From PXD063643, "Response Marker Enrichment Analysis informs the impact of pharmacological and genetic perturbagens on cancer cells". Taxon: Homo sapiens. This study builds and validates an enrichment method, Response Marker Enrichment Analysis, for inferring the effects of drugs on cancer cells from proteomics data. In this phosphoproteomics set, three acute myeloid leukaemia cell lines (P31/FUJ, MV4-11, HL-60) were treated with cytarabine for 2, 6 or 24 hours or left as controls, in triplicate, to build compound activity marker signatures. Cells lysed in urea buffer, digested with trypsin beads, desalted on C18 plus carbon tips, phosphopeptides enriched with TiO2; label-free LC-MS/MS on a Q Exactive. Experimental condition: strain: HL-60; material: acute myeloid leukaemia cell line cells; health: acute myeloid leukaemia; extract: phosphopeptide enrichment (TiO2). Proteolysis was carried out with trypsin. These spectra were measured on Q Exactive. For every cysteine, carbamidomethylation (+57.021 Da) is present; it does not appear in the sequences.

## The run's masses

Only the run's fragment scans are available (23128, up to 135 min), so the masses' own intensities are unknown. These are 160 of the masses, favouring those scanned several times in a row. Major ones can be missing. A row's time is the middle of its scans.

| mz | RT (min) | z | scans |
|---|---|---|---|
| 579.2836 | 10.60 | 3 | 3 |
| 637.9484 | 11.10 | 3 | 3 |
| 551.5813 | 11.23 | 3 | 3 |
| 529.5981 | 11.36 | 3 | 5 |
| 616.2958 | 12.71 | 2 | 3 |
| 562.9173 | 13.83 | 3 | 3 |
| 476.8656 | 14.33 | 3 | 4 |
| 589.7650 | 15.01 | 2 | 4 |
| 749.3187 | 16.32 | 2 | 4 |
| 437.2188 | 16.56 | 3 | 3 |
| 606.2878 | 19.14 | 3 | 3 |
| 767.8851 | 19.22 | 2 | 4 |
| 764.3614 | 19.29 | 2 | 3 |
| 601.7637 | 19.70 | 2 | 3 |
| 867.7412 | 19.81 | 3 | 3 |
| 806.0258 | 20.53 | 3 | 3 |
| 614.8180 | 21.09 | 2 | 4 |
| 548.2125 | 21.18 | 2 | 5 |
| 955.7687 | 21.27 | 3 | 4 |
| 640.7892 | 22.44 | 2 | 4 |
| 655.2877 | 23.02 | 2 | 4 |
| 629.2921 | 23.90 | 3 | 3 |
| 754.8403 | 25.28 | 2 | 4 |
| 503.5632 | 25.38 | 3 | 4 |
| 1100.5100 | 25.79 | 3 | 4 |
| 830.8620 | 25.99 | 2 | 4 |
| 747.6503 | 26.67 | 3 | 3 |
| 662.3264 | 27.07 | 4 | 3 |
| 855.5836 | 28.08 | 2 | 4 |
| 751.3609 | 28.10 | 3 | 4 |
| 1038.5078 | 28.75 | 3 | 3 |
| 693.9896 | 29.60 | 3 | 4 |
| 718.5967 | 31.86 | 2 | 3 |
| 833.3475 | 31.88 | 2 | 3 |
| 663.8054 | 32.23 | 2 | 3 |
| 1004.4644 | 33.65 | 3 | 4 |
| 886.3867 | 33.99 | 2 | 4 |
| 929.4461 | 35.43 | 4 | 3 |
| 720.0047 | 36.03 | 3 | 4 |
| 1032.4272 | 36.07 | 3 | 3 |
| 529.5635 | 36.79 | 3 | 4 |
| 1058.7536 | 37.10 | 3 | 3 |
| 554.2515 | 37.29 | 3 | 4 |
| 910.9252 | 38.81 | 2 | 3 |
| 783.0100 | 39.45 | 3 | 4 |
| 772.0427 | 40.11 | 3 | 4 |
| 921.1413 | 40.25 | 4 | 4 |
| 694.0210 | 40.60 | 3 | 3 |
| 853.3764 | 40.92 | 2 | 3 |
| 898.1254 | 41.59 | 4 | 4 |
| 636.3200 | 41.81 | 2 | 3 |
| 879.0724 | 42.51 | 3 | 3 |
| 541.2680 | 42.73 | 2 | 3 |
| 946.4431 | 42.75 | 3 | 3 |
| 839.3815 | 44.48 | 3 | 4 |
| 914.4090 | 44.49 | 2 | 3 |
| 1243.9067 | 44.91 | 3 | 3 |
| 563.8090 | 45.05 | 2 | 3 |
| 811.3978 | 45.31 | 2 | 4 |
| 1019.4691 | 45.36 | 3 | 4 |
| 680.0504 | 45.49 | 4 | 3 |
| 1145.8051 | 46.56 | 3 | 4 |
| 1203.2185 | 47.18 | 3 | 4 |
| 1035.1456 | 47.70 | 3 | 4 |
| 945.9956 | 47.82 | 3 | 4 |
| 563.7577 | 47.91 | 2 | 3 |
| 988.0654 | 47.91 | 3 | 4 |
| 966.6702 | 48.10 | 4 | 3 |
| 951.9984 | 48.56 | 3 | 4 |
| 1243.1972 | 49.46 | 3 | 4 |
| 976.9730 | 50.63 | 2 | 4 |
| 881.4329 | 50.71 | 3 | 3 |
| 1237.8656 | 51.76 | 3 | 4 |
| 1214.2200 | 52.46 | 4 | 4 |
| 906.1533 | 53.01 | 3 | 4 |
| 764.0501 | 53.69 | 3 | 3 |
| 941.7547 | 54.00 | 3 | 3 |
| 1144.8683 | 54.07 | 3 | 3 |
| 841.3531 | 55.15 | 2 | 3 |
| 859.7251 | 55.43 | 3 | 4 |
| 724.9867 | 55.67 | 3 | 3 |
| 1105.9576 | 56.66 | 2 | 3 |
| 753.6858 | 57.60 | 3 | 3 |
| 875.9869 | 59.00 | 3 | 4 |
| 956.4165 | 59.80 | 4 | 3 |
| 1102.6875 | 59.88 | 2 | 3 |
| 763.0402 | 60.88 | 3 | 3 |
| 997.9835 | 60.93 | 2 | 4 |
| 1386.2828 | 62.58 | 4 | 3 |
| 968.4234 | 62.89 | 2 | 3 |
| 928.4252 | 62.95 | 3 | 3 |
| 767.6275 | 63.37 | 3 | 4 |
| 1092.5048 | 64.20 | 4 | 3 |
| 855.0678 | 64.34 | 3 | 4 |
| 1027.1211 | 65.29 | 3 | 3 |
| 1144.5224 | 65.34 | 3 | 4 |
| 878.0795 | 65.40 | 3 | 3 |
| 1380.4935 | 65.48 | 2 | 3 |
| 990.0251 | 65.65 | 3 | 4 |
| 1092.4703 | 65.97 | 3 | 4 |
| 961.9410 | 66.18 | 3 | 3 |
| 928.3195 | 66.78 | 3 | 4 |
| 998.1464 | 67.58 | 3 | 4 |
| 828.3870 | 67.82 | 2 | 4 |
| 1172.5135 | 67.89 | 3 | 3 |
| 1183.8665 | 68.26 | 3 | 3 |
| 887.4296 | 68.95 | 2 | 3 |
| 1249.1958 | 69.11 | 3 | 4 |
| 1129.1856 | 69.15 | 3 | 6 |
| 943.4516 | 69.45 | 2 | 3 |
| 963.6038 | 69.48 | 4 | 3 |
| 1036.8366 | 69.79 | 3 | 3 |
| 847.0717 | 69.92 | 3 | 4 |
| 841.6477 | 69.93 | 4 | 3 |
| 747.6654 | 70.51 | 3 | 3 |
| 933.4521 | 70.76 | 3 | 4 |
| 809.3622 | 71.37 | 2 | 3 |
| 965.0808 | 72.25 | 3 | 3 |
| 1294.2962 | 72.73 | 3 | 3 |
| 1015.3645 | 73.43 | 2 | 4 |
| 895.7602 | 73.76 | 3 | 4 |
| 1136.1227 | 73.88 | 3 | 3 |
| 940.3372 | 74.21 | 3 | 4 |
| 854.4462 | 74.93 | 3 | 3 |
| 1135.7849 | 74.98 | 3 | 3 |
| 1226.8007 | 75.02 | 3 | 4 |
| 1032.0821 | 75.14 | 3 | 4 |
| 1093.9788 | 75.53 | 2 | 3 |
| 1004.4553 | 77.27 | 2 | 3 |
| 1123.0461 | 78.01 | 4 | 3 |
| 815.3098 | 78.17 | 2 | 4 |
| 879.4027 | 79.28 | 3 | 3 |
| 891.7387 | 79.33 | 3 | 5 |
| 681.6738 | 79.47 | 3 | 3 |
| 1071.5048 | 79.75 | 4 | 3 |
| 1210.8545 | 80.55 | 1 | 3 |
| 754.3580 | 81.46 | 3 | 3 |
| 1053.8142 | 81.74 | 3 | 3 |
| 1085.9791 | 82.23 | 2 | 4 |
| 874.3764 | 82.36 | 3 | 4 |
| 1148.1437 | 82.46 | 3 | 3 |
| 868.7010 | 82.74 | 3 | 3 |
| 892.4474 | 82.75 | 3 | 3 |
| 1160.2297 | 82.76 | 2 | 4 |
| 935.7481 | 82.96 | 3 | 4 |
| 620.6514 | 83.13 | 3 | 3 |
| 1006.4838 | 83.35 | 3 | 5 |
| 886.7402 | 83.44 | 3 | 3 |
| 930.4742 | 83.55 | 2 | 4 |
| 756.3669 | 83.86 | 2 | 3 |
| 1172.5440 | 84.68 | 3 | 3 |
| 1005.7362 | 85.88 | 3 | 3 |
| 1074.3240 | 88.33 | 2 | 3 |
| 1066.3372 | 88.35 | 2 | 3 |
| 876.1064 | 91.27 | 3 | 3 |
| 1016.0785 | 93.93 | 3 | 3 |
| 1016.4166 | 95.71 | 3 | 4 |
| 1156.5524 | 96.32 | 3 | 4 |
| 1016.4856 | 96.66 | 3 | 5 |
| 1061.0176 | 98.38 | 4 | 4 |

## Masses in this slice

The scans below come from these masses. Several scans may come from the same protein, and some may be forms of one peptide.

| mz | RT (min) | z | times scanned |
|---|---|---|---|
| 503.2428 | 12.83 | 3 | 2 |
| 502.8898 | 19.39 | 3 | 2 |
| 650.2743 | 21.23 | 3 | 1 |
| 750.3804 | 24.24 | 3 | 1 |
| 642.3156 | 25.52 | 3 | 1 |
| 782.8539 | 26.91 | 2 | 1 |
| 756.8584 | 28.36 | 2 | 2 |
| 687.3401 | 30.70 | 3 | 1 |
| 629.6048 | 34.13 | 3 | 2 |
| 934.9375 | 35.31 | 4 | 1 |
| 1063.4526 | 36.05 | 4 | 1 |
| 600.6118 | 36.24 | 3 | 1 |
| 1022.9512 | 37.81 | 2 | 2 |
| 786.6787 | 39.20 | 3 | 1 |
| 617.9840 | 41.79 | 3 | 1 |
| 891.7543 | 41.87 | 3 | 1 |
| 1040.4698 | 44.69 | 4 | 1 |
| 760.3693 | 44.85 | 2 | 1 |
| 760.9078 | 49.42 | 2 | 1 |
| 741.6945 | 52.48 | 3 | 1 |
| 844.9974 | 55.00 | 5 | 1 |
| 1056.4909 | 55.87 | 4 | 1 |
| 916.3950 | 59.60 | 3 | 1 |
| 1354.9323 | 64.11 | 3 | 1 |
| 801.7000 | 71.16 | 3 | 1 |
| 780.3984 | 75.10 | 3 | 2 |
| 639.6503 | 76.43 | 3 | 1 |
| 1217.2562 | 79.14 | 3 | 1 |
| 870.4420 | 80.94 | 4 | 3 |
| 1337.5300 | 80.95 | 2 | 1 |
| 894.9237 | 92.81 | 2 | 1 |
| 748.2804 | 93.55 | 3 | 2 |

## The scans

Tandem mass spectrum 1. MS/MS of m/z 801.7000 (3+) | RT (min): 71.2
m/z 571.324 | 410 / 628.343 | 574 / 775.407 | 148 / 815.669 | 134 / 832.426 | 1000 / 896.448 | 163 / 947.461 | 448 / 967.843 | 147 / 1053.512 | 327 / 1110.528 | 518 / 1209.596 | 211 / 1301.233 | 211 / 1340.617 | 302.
Fragment matches: [(571.324, "y5"), (628.343, "y6"), (775.407, "y7"), (832.426, "y8"), (947.461, "y9"), (1110.528, "y10"), (1209.596, "y11"), (1340.617, "y12")]
Candidate peptides:
1) SLS[Phospho]PVFNHTMVYDGFGPADLR 65%
2) S[Phospho]LSPVFNHTMVYDGFGPADLR 20%
3) SLSPVFNHT[Phospho]MVYDGFGPADLR 5%

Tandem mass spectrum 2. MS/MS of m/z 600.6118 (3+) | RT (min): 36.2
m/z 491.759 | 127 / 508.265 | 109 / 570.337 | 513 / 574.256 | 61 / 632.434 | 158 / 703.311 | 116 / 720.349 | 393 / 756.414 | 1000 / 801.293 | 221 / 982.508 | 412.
Fragment matches: [(570.337, "y5"), (756.414, "y6"), (982.508, "y8"), (491.759, "y8++"), (508.265, "b5-H3PO4"), (720.349, "b7-H3PO4"), (801.293, "b7-NH3")]
Candidate peptides:
1) QRPGS[Phospho]PDPEWGLQPR 90%

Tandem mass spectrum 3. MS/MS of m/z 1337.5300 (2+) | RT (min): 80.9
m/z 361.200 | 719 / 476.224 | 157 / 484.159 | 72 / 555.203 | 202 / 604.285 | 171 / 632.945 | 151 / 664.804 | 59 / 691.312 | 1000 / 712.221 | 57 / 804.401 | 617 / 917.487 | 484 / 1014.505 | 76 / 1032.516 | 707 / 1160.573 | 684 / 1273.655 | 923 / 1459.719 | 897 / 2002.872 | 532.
Fragment matches: [(361.200, "y2"), (476.224, "y3"), (604.285, "y4"), (691.312, "y5"), (804.401, "y6"), (917.487, "y7"), (1032.516, "y8"), (1160.573, "y9"), (1273.655, "y10"), (1459.719, "y12"), (1014.505, "y8-H2O"), (2002.872, "y17-H3PO4"), (555.203, "b5-H2O")]
Candidate peptides:
1) EEENADS[Phospho]DDEGELQDLLSQDWR picked at isotope +1 90%

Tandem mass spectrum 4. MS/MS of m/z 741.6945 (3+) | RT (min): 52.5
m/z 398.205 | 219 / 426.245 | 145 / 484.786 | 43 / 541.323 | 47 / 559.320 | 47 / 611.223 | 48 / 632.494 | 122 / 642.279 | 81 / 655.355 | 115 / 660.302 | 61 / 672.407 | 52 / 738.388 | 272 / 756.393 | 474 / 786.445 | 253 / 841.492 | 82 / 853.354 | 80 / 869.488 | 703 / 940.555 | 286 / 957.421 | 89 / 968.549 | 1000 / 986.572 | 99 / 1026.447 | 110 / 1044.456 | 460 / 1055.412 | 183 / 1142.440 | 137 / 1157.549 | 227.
Fragment matches: [(611.223, "y5"), (853.354, "y7"), (1055.412, "y9"), (1142.440, "y10"), (655.355, "b5"), (756.393, "b6"), (869.488, "b7"), (968.549, "b8"), (484.786, "b8++"), (541.323, "b9++"), (642.279, "y6-H3PO4"), (957.421, "y9-H3PO4"), (1044.456, "y10-H3PO4"), (1157.549, "y11-H3PO4"), (738.388, "b6-H2O"), (426.245, "b7-H2O++"), (841.492, "a7")]
Candidate peptides:
1) RQQLETLVLSSDLEDGS[Phospho]PR 98%

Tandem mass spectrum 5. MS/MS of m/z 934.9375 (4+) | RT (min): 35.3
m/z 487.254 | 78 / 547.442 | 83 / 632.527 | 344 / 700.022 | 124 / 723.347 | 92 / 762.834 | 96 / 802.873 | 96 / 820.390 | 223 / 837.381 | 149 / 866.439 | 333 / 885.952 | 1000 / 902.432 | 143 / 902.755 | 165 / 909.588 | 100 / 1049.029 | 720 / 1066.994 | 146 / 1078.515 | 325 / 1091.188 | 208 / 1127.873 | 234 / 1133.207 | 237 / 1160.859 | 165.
Fragment matches: -
Candidate peptides: unknown

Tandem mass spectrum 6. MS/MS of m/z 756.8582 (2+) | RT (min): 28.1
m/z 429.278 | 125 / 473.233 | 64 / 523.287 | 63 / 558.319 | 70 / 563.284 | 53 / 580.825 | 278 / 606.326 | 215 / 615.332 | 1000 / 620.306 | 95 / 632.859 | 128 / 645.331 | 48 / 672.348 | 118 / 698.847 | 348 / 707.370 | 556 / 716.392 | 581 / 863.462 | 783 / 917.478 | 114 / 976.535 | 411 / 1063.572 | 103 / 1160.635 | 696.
Fragment matches: [(429.278, "y4"), (558.319, "y5"), (716.392, "y7"), (863.462, "y8"), (976.535, "y9"), (1063.572, "y10"), (1160.635, "y11"), (580.825, "y11++"), (523.287, "y10-H2O++"), (615.332, "y12-H3PO4++"), (672.348, "y13-H3PO4++")]
Candidate peptides:
1) ANS[Phospho]PSLFGTEGKPK 99%

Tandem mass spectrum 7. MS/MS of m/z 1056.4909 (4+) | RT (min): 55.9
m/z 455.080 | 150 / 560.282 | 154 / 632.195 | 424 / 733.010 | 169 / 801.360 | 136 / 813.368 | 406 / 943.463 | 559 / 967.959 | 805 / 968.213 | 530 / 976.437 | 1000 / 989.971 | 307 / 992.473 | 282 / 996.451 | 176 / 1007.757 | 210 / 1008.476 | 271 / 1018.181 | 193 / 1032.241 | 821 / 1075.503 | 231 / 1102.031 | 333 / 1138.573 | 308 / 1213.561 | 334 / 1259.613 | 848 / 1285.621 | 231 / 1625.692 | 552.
Fragment matches: -
Candidate peptides: unknown

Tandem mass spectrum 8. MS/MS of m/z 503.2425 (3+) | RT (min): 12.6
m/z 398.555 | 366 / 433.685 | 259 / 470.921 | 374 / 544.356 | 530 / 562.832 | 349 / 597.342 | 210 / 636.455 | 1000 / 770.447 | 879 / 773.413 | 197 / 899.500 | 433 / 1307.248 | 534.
Fragment matches: [(544.356, "y4"), (770.447, "y6"), (899.500, "y7"), (562.832, "y9++"), (597.342, "y10-H3PO4++")]
Candidate peptides:
1) SES[Phospho]PKEPEQLRK 85%

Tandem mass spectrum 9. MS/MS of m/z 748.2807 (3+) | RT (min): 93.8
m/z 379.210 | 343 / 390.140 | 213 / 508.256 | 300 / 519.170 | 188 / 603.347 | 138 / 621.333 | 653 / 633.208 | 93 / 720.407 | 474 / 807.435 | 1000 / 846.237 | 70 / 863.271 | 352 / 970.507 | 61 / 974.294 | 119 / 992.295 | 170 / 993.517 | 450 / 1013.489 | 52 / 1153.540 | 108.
Fragment matches: [(379.210, "y3"), (508.256, "y4"), (621.333, "y5"), (720.407, "y6"), (807.435, "y7"), (993.517, "y8"), (1153.540, "y9"), (519.170, "b4-H3PO4"), (633.208, "b5-H3PO4"), (863.271, "b7-H3PO4")]
Candidate peptides:
1) [Acetyl]-S[Phospho]DYENDDECWSVLEGFR 98%

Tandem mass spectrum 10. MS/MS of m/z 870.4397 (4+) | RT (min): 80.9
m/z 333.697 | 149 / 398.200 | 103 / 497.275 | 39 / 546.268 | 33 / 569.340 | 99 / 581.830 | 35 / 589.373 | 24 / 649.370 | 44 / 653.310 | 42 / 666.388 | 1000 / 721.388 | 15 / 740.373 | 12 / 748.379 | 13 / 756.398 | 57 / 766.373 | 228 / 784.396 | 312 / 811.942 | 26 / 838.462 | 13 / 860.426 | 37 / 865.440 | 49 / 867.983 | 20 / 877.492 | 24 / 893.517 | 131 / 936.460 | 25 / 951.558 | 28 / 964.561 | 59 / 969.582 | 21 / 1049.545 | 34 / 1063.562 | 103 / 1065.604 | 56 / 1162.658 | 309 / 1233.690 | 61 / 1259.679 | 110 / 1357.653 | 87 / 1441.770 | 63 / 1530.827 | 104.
Fragment matches: [(569.340, "y5"), (666.388, "y6"), (333.697, "y6++"), (893.517, "y8"), (964.561, "y9"), (1065.604, "y10"), (1162.658, "y11"), (581.830, "y11++"), (1233.690, "y12"), (1530.827, "y15"), (784.396, "b7"), (1357.653, "b12"), (649.370, "y6-NH3"), (653.310, "b6-H2O"), (1063.562, "b10-H3PO4"), (1259.679, "b12-H3PO4"), (756.398, "a7"), (398.200, "internal PTAQ")]
Candidate peptides:
1) HAPTYTIPLS[Phospho]PVLS[Phospho]PTLPAEAPTAQVPPSLPR 80%
2) HAPTYTIPLS[Phospho]PVLSPT[Phospho]LPAEAPTAQVPPSLPR 10%

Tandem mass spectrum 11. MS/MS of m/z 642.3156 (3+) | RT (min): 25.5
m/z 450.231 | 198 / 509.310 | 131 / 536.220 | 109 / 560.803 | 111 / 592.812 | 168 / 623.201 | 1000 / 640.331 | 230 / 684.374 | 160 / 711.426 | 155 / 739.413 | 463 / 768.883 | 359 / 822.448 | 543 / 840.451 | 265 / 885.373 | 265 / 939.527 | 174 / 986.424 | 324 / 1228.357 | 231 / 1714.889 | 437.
Fragment matches: [(885.373, "y8"), (986.424, "y9"), (640.331, "b6"), (739.413, "b7"), (840.451, "b8"), (939.527, "b9"), (822.448, "b8-H2O")]
Candidate peptides:
1) ESRPGLVTVTSSQST[Phospho]PAK 45%
2) ESRPGLVTVTSSQS[Phospho]TPAK 20%
3) ESRPGLVTVTSS[Phospho]QSTPAK 10%
4) ESRPGLVTVTS[Phospho]SQSTPAK 10%

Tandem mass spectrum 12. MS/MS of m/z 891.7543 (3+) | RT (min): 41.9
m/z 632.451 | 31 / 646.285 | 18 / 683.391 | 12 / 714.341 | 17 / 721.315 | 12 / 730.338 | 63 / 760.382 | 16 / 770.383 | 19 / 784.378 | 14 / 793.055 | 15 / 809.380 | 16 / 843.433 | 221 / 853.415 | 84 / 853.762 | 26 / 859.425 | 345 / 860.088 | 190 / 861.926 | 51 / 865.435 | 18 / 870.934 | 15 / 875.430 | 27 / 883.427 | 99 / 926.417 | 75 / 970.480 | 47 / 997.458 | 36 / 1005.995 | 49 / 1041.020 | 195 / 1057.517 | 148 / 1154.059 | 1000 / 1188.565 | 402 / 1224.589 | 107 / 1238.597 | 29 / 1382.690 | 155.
Fragment matches: [(730.338, "y6"), (843.433, "y7"), (1057.517, "y9"), (1382.690, "y12"), (1041.020, "y19++"), (1154.059, "y21++"), (646.285, "b12++"), (1188.565, "y22-H3PO4++")]
Candidate peptides:
1) KAS[Phospho]PEAASTPRDPIDVDLPEEAER 90%

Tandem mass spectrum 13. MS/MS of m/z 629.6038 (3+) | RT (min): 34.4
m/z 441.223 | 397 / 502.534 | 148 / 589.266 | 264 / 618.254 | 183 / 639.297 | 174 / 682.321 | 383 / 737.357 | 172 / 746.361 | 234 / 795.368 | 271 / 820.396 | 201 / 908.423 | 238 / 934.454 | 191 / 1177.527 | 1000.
Fragment matches: [(441.223, "y3"), (820.396, "y6"), (934.454, "y7"), (1177.527, "y9"), (589.266, "y9++"), (682.321, "y11++"), (746.361, "y13++"), (737.357, "y13-H2O++")]
Candidate peptides:
1) S[Phospho]LDGASVNENHEIYMK 90%

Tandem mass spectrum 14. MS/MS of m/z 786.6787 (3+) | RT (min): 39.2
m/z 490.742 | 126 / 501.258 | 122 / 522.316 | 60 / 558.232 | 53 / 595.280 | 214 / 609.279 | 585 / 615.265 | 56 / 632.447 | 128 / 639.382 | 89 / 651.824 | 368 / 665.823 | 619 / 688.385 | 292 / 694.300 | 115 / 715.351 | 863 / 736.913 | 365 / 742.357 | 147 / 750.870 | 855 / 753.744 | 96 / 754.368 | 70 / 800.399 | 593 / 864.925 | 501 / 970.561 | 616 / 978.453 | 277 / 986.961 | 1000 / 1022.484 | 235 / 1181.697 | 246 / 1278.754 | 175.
Fragment matches: [(558.232, "b6"), (609.279, "b12++"), (665.823, "b13++"), (715.351, "b14++"), (750.870, "b15++"), (800.399, "b16++"), (864.925, "b17++"), (986.961, "b19++"), (1022.484, "b20++"), (742.357, "b15-NH3++"), (978.453, "b19-NH3++")]
Candidate peptides:
1) CGSGPVHISGQHLVAVEEDAES[Phospho] 90%

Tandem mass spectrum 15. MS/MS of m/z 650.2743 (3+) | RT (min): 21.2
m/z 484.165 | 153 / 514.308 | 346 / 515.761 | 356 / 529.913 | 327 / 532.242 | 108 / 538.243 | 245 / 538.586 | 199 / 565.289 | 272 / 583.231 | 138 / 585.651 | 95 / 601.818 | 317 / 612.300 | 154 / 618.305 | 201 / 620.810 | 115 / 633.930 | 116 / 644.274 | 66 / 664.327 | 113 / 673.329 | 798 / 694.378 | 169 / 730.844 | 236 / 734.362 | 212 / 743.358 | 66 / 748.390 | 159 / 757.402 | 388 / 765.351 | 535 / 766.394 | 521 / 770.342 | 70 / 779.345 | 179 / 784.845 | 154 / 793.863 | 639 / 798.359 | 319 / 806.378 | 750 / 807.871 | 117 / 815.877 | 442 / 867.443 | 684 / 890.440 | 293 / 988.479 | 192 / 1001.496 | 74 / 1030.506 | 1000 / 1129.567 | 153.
Fragment matches: [(514.308, "y5"), (766.394, "y7"), (867.443, "y8"), (1030.506, "y9"), (515.761, "y9++"), (1129.567, "y10"), (565.289, "y10++"), (673.329, "y12++"), (730.844, "y13++"), (748.390, "y7-H2O"), (620.810, "y11-H2O++"), (664.327, "y12-H2O++"), (765.351, "y14-H3PO4++"), (815.877, "y15-H3PO4++"), (644.274, "prec-H2O+++")]
Candidate peptides:
1) GYTS[Phospho]DSEVYTDHGRPGK 95%

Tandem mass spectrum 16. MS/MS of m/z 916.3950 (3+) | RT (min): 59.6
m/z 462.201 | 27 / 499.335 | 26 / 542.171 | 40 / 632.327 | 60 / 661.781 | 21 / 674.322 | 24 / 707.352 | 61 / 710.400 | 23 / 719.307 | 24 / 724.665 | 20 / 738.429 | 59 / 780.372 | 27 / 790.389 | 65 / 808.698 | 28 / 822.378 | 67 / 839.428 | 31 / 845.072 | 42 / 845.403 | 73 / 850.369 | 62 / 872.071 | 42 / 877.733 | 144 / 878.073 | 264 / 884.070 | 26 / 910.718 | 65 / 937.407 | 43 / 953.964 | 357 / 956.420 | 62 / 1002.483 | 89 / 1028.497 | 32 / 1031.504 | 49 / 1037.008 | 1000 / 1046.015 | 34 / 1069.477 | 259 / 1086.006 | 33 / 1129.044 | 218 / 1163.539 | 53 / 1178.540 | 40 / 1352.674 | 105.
Fragment matches: [(710.400, "y5"), (839.428, "y6"), (1352.674, "y11"), (790.389, "y13++"), (953.964, "y16++"), (1086.006, "y18++"), (1037.008, "y18-H3PO4++"), (1129.044, "y20-H3PO4++"), (910.718, "prec-NH3+++")]
Candidate peptides:
1) QPS[Phospho]PSPS[Phospho]PTERAPASEEEFQFLR 75%
2) QPS[Phospho]PS[Phospho]PSPTERAPASEEEFQFLR 10%

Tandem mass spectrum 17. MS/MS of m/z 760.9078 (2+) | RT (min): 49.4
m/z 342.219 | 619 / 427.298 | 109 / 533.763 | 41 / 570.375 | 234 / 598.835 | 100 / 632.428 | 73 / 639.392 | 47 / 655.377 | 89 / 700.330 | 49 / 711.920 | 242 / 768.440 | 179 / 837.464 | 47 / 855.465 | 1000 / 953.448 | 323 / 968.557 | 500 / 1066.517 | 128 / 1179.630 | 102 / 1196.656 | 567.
Fragment matches: [(570.375, "y5"), (953.448, "y8"), (1066.517, "y9"), (533.763, "y9++"), (1179.630, "y10"), (639.392, "y6-H3PO4"), (768.440, "y7-H3PO4"), (855.465, "y8-H3PO4"), (968.557, "y9-H3PO4"), (1196.656, "y11-H3PO4"), (598.835, "y11-H3PO4++"), (655.377, "y12-H3PO4++"), (711.920, "prec-H3PO4++")]
Candidate peptides:
1) ILDLISES[Phospho]PIKGR 98%

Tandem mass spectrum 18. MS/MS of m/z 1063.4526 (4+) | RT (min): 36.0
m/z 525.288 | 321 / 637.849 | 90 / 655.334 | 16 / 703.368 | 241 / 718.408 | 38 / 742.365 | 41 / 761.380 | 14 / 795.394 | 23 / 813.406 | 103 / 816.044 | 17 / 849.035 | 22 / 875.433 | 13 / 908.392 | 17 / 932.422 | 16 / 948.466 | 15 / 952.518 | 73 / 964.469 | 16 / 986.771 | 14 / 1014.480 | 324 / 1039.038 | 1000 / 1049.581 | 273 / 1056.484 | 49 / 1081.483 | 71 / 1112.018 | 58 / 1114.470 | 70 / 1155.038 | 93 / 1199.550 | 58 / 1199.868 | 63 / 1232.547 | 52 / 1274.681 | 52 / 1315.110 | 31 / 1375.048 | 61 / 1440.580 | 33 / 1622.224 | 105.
Fragment matches: [(718.408, "y6"), (952.518, "y8"), (1049.581, "y9"), (525.288, "y9++"), (1274.681, "y11"), (637.849, "y11++"), (703.368, "y12++"), (1056.484, "y18++"), (655.334, "b7"), (742.365, "b8"), (813.406, "b9"), (1112.018, "y19-NH3++"), (1155.038, "y20-H3PO4++"), (795.394, "b9-H2O")]
Candidate peptides:
1) GSGEKPVSAPGDDTES[Phospho]LHS[Phospho]QGEEEFDMPQPPHGHVLHR 35%
2) GSGEKPVSAPGDDT[Phospho]ES[Phospho]LHSQGEEEFDMPQPPHGHVLHR 35%
3) GSGEKPVSAPGDDT[Phospho]ESLHS[Phospho]QGEEEFDMPQPPHGHVLHR 20%

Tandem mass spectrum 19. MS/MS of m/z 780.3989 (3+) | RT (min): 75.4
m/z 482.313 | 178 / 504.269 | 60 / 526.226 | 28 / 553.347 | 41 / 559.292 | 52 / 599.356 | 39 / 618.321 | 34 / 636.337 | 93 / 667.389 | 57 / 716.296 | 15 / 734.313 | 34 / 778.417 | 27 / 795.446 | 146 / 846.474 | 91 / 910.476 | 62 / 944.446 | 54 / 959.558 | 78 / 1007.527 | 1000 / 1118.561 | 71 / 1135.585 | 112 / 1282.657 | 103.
Fragment matches: [(482.313, "y4"), (553.347, "y5"), (667.389, "y6"), (795.446, "y7"), (910.476, "y8"), (1007.527, "y9"), (504.269, "y9++"), (1135.585, "y10"), (1282.657, "y11"), (734.313, "b7"), (944.446, "b9"), (778.417, "y7-NH3"), (1118.561, "y10-NH3"), (559.292, "y10-H2O++"), (636.337, "b7-H3PO4"), (716.296, "b7-H2O"), (846.474, "b9-H3PO4"), (959.558, "b10-H3PO4"), (526.226, "internal PDQNA"), (599.356, "internal PLLFQ")]
Candidate peptides:
1) SVSPS[Phospho]PVPLLFQPDQNAPPIR 45%
2) SVS[Phospho]PSPVPLLFQPDQNAPPIR 40%
3) S[Phospho]VSPSPVPLLFQPDQNAPPIR 10%

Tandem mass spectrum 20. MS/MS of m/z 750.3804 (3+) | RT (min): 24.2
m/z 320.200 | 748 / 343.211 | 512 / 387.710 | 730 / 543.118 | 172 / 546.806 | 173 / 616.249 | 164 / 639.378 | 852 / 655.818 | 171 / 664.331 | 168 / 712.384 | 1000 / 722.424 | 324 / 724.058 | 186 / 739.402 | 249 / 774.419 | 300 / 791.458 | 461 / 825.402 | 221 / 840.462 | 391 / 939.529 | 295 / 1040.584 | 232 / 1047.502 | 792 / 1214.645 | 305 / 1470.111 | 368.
Fragment matches: [(343.211, "y3"), (320.200, "y6++"), (655.818, "y12++"), (739.402, "b7"), (840.462, "b8"), (939.529, "b9"), (1040.584, "b10"), (1214.645, "b12"), (722.424, "y7-H3PO4")]
Candidate peptides:
1) ESRPGLVTVTSSQST[Phospho]PAKAPR 60%
2) ESRPGLVTVTSSQS[Phospho]TPAKAPR 20%

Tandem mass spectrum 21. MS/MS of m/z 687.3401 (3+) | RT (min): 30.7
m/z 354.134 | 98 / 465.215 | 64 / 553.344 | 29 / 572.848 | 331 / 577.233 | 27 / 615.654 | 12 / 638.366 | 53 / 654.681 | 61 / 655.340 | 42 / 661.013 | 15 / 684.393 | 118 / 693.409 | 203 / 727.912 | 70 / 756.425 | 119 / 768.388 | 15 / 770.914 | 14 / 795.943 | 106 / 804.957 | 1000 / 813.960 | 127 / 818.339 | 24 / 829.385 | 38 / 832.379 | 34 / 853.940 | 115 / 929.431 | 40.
Fragment matches: [(553.344, "y5"), (572.848, "y11++"), (693.409, "y14++"), (853.940, "y17++"), (354.134, "b3"), (684.393, "y14-H2O++"), (727.912, "y15-H3PO4++"), (768.388, "y15-NH3++"), (756.425, "y16-H3PO4++"), (804.957, "y17-H3PO4++"), (577.233, "b6-H3PO4"), (818.339, "b9-H3PO4"), (654.681, "prec-H3PO4+++")]
Candidate peptides:
1) DTHPGS[Phospho]PGSPGPALRPLPAR 65%
2) DTHPGSPGS[Phospho]PGPALRPLPAR 25%

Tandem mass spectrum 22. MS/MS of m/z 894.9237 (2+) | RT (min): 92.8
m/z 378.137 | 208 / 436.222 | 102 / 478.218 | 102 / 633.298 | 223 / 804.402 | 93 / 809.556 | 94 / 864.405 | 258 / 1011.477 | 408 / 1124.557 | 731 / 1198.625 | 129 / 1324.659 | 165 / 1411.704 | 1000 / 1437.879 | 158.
Fragment matches: [(478.218, "y4"), (864.405, "y8"), (1011.477, "y9"), (1124.557, "y10"), (1324.659, "y12"), (1411.704, "y13"), (378.137, "b3")]
Candidate peptides:
1) S[Phospho]PLSSILFSALDSDTR 90%

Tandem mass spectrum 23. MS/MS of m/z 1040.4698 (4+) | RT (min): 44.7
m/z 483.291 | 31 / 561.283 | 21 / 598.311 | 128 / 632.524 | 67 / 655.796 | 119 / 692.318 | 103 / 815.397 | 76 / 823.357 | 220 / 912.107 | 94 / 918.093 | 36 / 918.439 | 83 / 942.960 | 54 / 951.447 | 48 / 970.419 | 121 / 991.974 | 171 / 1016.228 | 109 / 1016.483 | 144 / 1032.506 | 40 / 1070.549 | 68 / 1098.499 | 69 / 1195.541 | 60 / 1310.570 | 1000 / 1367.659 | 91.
Fragment matches: [(692.318, "y6"), (823.357, "y7"), (970.419, "y8"), (1098.499, "y9"), (1310.570, "y11"), (655.796, "y11++"), (483.291, "b5"), (598.311, "b6")]
Candidate peptides:
1) KPSGLN[Deamidated]GEAS[Phospho]KSQEMVHLVNKESSETPDQFMTADETR 45%

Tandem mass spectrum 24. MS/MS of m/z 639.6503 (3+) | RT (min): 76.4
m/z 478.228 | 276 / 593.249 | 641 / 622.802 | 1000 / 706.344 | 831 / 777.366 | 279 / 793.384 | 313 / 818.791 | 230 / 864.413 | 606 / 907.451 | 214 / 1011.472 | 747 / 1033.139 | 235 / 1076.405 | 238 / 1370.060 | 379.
Against scan 22, the neutral mass is about 128.10 Da heavier. Recurring here: that scan's y4, y8 and y9.
Fragment matches: [(478.228, "y4"), (593.249, "y5"), (706.344, "y6"), (777.366, "y7"), (864.413, "y8"), (1011.472, "y9"), (793.384, "b7")]
Candidate peptides:
1) KS[Phospho]PLSSILFSALDSDTR 65%
2) KSPLS[Phospho]SILFSALDSDTR 15%
3) KSPLSS[Phospho]ILFSALDSDTR 10%

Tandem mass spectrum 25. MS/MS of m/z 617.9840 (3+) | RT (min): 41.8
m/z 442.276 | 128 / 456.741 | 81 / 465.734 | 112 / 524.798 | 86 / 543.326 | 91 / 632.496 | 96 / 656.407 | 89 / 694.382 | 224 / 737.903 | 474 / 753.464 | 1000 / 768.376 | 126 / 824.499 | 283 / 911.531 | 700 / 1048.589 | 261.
Fragment matches: [(442.276, "y4"), (543.326, "y5"), (656.407, "y6"), (753.464, "y7"), (824.499, "y8"), (911.531, "y9"), (1048.589, "y10"), (524.798, "y10++"), (694.382, "y13++"), (737.903, "y14++"), (465.734, "b9-H3PO4++")]
Candidate peptides:
1) S[Phospho]PISPELHSAPLTPVAR 95%

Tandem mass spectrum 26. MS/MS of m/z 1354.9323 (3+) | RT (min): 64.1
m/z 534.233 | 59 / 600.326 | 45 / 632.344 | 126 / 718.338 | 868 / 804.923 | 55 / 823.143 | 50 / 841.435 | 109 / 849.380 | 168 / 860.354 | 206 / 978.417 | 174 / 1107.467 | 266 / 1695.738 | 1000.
Fragment matches: [(718.338, "y7"), (849.380, "y8"), (978.417, "y9"), (1107.467, "y10"), (1695.738, "y16")]
Candidate peptides:
1) NQM[Oxidation]GDSNISS[Phospho]PGLQPSTQLSNLGSTETLEEMPSGSQDK picked at isotope +2 25%
2) NQM[Oxidation]GDSNISSPGLQPSTQLS[Phospho]NLGSTETLEEMPSGSQDK picked at isotope +2 10%
3) NQM[Oxidation]GDSNISSPGLQPS[Phospho]TQLSNLGSTETLEEMPSGSQDK picked at isotope +2 10%
4) NQM[Oxidation]GDSNIS[Phospho]SPGLQPSTQLSNLGSTETLEEMPSGSQDK picked at isotope +2 5%

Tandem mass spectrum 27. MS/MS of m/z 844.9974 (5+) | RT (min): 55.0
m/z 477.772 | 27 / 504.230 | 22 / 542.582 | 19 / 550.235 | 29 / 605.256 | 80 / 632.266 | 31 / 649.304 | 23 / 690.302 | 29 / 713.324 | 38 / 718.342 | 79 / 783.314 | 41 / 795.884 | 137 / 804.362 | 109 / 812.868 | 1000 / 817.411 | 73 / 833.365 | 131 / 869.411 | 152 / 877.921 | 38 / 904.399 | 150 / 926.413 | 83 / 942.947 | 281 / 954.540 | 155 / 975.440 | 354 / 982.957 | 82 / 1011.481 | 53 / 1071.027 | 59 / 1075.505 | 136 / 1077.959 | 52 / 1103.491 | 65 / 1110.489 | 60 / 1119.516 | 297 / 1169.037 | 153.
Fragment matches: [(690.302, "y6"), (1075.505, "y11"), (812.868, "y16++"), (869.411, "y17++"), (942.947, "y18++"), (817.411, "b8"), (926.413, "b17++"), (982.957, "b18++"), (1011.481, "b19++"), (1119.516, "b21++"), (1169.037, "b22++"), (804.362, "y16-NH3++"), (1110.489, "b21-H2O++"), (550.235, "internal PNSNH"), (649.304, "internal PNSNHV")]
Candidate peptides:
1) AVSPPHLDGPPS[Phospho]PRS[Phospho]PVIGSEVFLPNSNHVASGAGEAEER 60%
2) AVS[Phospho]PPHLDGPPSPRS[Phospho]PVIGSEVFLPNSNHVASGAGEAEER 15%
3) AVS[Phospho]PPHLDGPPS[Phospho]PRSPVIGSEVFLPNSNHVASGAGEAEER 10%

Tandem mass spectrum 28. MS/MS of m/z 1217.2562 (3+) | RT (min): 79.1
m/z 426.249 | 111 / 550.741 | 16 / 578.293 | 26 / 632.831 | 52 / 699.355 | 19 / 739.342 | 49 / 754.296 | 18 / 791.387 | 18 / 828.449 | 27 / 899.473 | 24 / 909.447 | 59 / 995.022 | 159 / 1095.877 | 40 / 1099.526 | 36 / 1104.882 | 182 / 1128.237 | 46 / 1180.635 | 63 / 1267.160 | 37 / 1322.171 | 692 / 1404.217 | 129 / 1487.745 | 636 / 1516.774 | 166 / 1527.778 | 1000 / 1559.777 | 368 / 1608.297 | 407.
Fragment matches: [(426.249, "y4"), (699.355, "y7"), (899.473, "y9"), (1180.635, "y12"), (1527.778, "y15"), (828.449, "y16++"), (995.022, "y19++"), (1322.171, "y25++"), (1487.745, "y28++"), (1559.777, "y30++"), (1608.297, "y31++"), (1104.882, "y32+++"), (578.293, "b7-H3PO4"), (909.447, "b10-H3PO4")]
Candidate peptides:
1) VAS[Phospho]PPSGPAYPDDVLDYGLKPYSPLASLSGEPPGR 90%

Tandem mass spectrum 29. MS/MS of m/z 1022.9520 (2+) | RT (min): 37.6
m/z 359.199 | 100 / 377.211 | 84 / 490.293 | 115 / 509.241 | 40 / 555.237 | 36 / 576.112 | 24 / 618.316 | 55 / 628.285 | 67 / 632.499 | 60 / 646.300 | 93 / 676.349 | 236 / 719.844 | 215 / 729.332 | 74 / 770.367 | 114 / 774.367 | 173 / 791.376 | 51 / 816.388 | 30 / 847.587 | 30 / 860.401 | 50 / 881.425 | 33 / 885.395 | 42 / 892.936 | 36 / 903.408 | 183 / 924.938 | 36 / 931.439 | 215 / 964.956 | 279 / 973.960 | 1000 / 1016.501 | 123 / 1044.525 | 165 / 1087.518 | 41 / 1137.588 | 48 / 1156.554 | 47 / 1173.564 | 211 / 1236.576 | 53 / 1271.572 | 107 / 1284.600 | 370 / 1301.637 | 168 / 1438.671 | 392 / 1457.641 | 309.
Fragment matches: [(490.293, "y4"), (676.349, "y6"), (791.376, "y7"), (509.241, "b4"), (646.300, "b5"), (774.367, "b6"), (903.408, "b7"), (1016.501, "b8"), (1087.518, "b9"), (359.199, "y3-H2O"), (860.401, "y8-H3PO4"), (931.439, "y9-H3PO4"), (1044.525, "y10-H3PO4"), (1173.564, "y11-H3PO4"), (1301.637, "y12-H3PO4"), (1438.671, "y13-H3PO4"), (719.844, "y13-H3PO4++"), (770.367, "y14-H3PO4++"), (628.285, "b5-H2O"), (885.395, "b7-H2O"), (1156.554, "b10-H3PO4"), (1271.572, "b11-H3PO4"), (1457.641, "b13-H3PO4"), (729.332, "b13-H3PO4++"), (973.960, "prec-H3PO4++")]
Candidate peptides:
1) YMLTHQELAS[Phospho]DGEIETK 99%

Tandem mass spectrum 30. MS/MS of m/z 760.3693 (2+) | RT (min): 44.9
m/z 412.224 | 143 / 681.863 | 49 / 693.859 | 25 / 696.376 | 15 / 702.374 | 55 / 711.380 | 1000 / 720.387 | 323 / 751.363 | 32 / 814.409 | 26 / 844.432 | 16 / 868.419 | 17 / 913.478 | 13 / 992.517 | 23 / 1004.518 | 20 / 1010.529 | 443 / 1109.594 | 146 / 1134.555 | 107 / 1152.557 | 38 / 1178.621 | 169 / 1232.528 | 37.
Fragment matches: [(814.409, "y6"), (913.478, "y7"), (1010.529, "y8"), (1109.594, "y9"), (1232.528, "b10"), (992.517, "y8-H2O"), (1178.621, "y10-H3PO4"), (1134.555, "b10-H3PO4"), (711.380, "prec-H3PO4++"), (751.363, "prec-H2O++")]
Candidate peptides:
1) SRS[Phospho]VPVSFYEIR 75%
2) S[Phospho]RSVPVSFYEIR 25%

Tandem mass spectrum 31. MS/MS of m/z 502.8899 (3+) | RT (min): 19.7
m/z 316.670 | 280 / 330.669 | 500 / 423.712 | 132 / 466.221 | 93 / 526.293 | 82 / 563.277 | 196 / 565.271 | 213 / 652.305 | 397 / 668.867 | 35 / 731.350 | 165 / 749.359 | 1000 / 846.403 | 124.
Fragment matches: [(565.271, "y5"), (652.305, "y6"), (749.359, "y7"), (846.403, "y8"), (423.712, "y8++"), (731.350, "y7-H2O"), (466.221, "b4-H3PO4"), (563.277, "b5-H3PO4"), (330.669, "b6-H3PO4++")]
Candidate peptides:
1) HKMS[Phospho]PPPSGFGER 90%

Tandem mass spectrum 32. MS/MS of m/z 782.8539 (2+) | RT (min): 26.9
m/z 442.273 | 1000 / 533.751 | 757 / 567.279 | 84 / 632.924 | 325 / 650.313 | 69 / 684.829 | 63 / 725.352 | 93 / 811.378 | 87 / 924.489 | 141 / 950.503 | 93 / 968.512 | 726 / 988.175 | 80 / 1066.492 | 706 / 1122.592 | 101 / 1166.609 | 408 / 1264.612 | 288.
Fragment matches: [(442.273, "y4"), (811.378, "y7"), (1066.492, "y10"), (533.751, "y10++"), (1264.612, "y12"), (968.512, "y10-H3PO4"), (1166.609, "y12-H3PO4")]
Candidate peptides:
1) NDAPTPGTSTT[Phospho]PGLR 60%
2) NDAPTPGTS[Phospho]TTPGLR 20%
3) NDAPTPGTST[Phospho]TPGLR 10%

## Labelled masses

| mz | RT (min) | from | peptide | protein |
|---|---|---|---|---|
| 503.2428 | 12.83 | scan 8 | SES[Phospho]PKEPEQLRK | HNRNPA1 (or a close relative) |
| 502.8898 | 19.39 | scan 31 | HKMS[Phospho]PPPSGFGER | RAVER1 |
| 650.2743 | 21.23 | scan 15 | GYTS[Phospho]DSEVYTDHGRPGK | GBF1 |
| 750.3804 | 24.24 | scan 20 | ESRPGLVTVTSSQST[Phospho]PAKAPR (uncertain) | DTL, if the peptide is right |
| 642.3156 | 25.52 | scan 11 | ESRPGLVTVTSSQST[Phospho]PAK (site uncertain) | DTL |
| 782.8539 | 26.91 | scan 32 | NDAPTPGTSTT[Phospho]PGLR (site uncertain) | TLE3 |
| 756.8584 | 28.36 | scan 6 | ANS[Phospho]PSLFGTEGKPK | SH3KBP1 |
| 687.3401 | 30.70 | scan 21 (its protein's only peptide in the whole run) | DTHPGS[Phospho]PGSPGPALRPLPAR (site uncertain) | ZNF444 (rests on one peptide) |
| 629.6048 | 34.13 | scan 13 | S[Phospho]LDGASVNENHEIYMK | EPB41L3 (or a close relative) |
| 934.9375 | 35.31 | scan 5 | unlabelled | - |
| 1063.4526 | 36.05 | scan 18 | GSGEKPVSAPGDDTES[Phospho]LHS[Phospho]QGEEEFDMPQPPHGHVLHR (site uncertain) | TP53BP1 |
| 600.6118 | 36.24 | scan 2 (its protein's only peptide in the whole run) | QRPGS[Phospho]PDPEWGLQPR | C16orf54 (rests on one peptide) |
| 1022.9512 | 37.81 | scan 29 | YMLTHQELAS[Phospho]DGEIETK | KIF23 (or a close relative) |
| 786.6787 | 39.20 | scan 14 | CGSGPVHISGQHLVAVEEDAES[Phospho] | NPM1 |
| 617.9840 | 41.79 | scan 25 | S[Phospho]PISPELHSAPLTPVAR | KANSL1 |
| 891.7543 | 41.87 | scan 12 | KAS[Phospho]PEAASTPRDPIDVDLPEEAER | PML |
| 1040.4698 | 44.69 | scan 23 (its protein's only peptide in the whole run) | KPSGLN[Deamidated]GEAS[Phospho]KSQEMVHLVNKESSETPDQFMTADETR (only a guess) | CD44, if the peptide is right (rests on one peptide) |
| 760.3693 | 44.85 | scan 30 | SRS[Phospho]VPVSFYEIR (site uncertain) | ARHGEF18 |
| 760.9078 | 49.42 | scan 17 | ILDLISES[Phospho]PIKGR | HNRNPK |
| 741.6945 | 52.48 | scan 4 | RQQLETLVLSSDLEDGS[Phospho]PR | CARD9 |
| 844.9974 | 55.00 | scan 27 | AVSPPHLDGPPS[Phospho]PRS[Phospho]PVIGSEVFLPNSNHVASGAGEAEER (site uncertain) | PML |
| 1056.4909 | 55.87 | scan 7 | unlabelled | - |
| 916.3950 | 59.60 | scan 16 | QPS[Phospho]PSPS[Phospho]PTERAPASEEEFQFLR (site uncertain) | PML |
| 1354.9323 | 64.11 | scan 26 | NQM[Oxidation]GDSNISS[Phospho]PGLQPSTQLSNLGSTETLEEMPSGSQDK picked at isotope +2 (only a guess) | DCP1A, if the peptide is right |
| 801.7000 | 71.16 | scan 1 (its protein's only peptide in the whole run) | SLS[Phospho]PVFNHTMVYDGFGPADLR (site uncertain) | SYTL1 (rests on one peptide) |
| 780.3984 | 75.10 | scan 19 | SVSPS[Phospho]PVPLLFQPDQNAPPIR (site uncertain) | KIF23 (or a close relative) |
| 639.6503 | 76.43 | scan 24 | KS[Phospho]PLSSILFSALDSDTR (site uncertain) | KANSL1 |
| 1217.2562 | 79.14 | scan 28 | VAS[Phospho]PPSGPAYPDDVLDYGLKPYSPLASLSGEPPGR | NFATC2 |
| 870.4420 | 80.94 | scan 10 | HAPTYTIPLS[Phospho]PVLS[Phospho]PTLPAEAPTAQVPPSLPR (site uncertain) | DCP1A |
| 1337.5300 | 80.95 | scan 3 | EEENADS[Phospho]DDEGELQDLLSQDWR picked at isotope +1 | ZNF830 |
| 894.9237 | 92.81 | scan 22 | S[Phospho]PLSSILFSALDSDTR | KANSL1 |
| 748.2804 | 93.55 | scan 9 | [Acetyl]-S[Phospho]DYENDDECWSVLEGFR | CARD9 |

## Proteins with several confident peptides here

- Scans 4 and 9: 2 peptides of Caspase recruitment domain-containing protein 9 (CARD9, Q9H257). These scans cover residues 2-18 and 415-433 of its 536 residues.
- Scans 12, 16 and 27: 3 peptides of Protein PML (PML, P29590). These scans cover residues 34-56, 401-424 and 516-555 of its 882 residues.
- Scans 19 and 29: 2 peptides of Isoform 2 of Kinesin-like protein KIF23 (KIF23, Q02241-2). These scans cover residues 682-702 and 754-770 of its 856 residues. Each could also come from a close relative.
- Scans 22, 24 and 25: 3 peptides of KAT8 regulatory NSL complex subunit 1 (KANSL1, Q7Z3B3). These scans cover residues 267-283 and 991-1007 of its 1105 residues.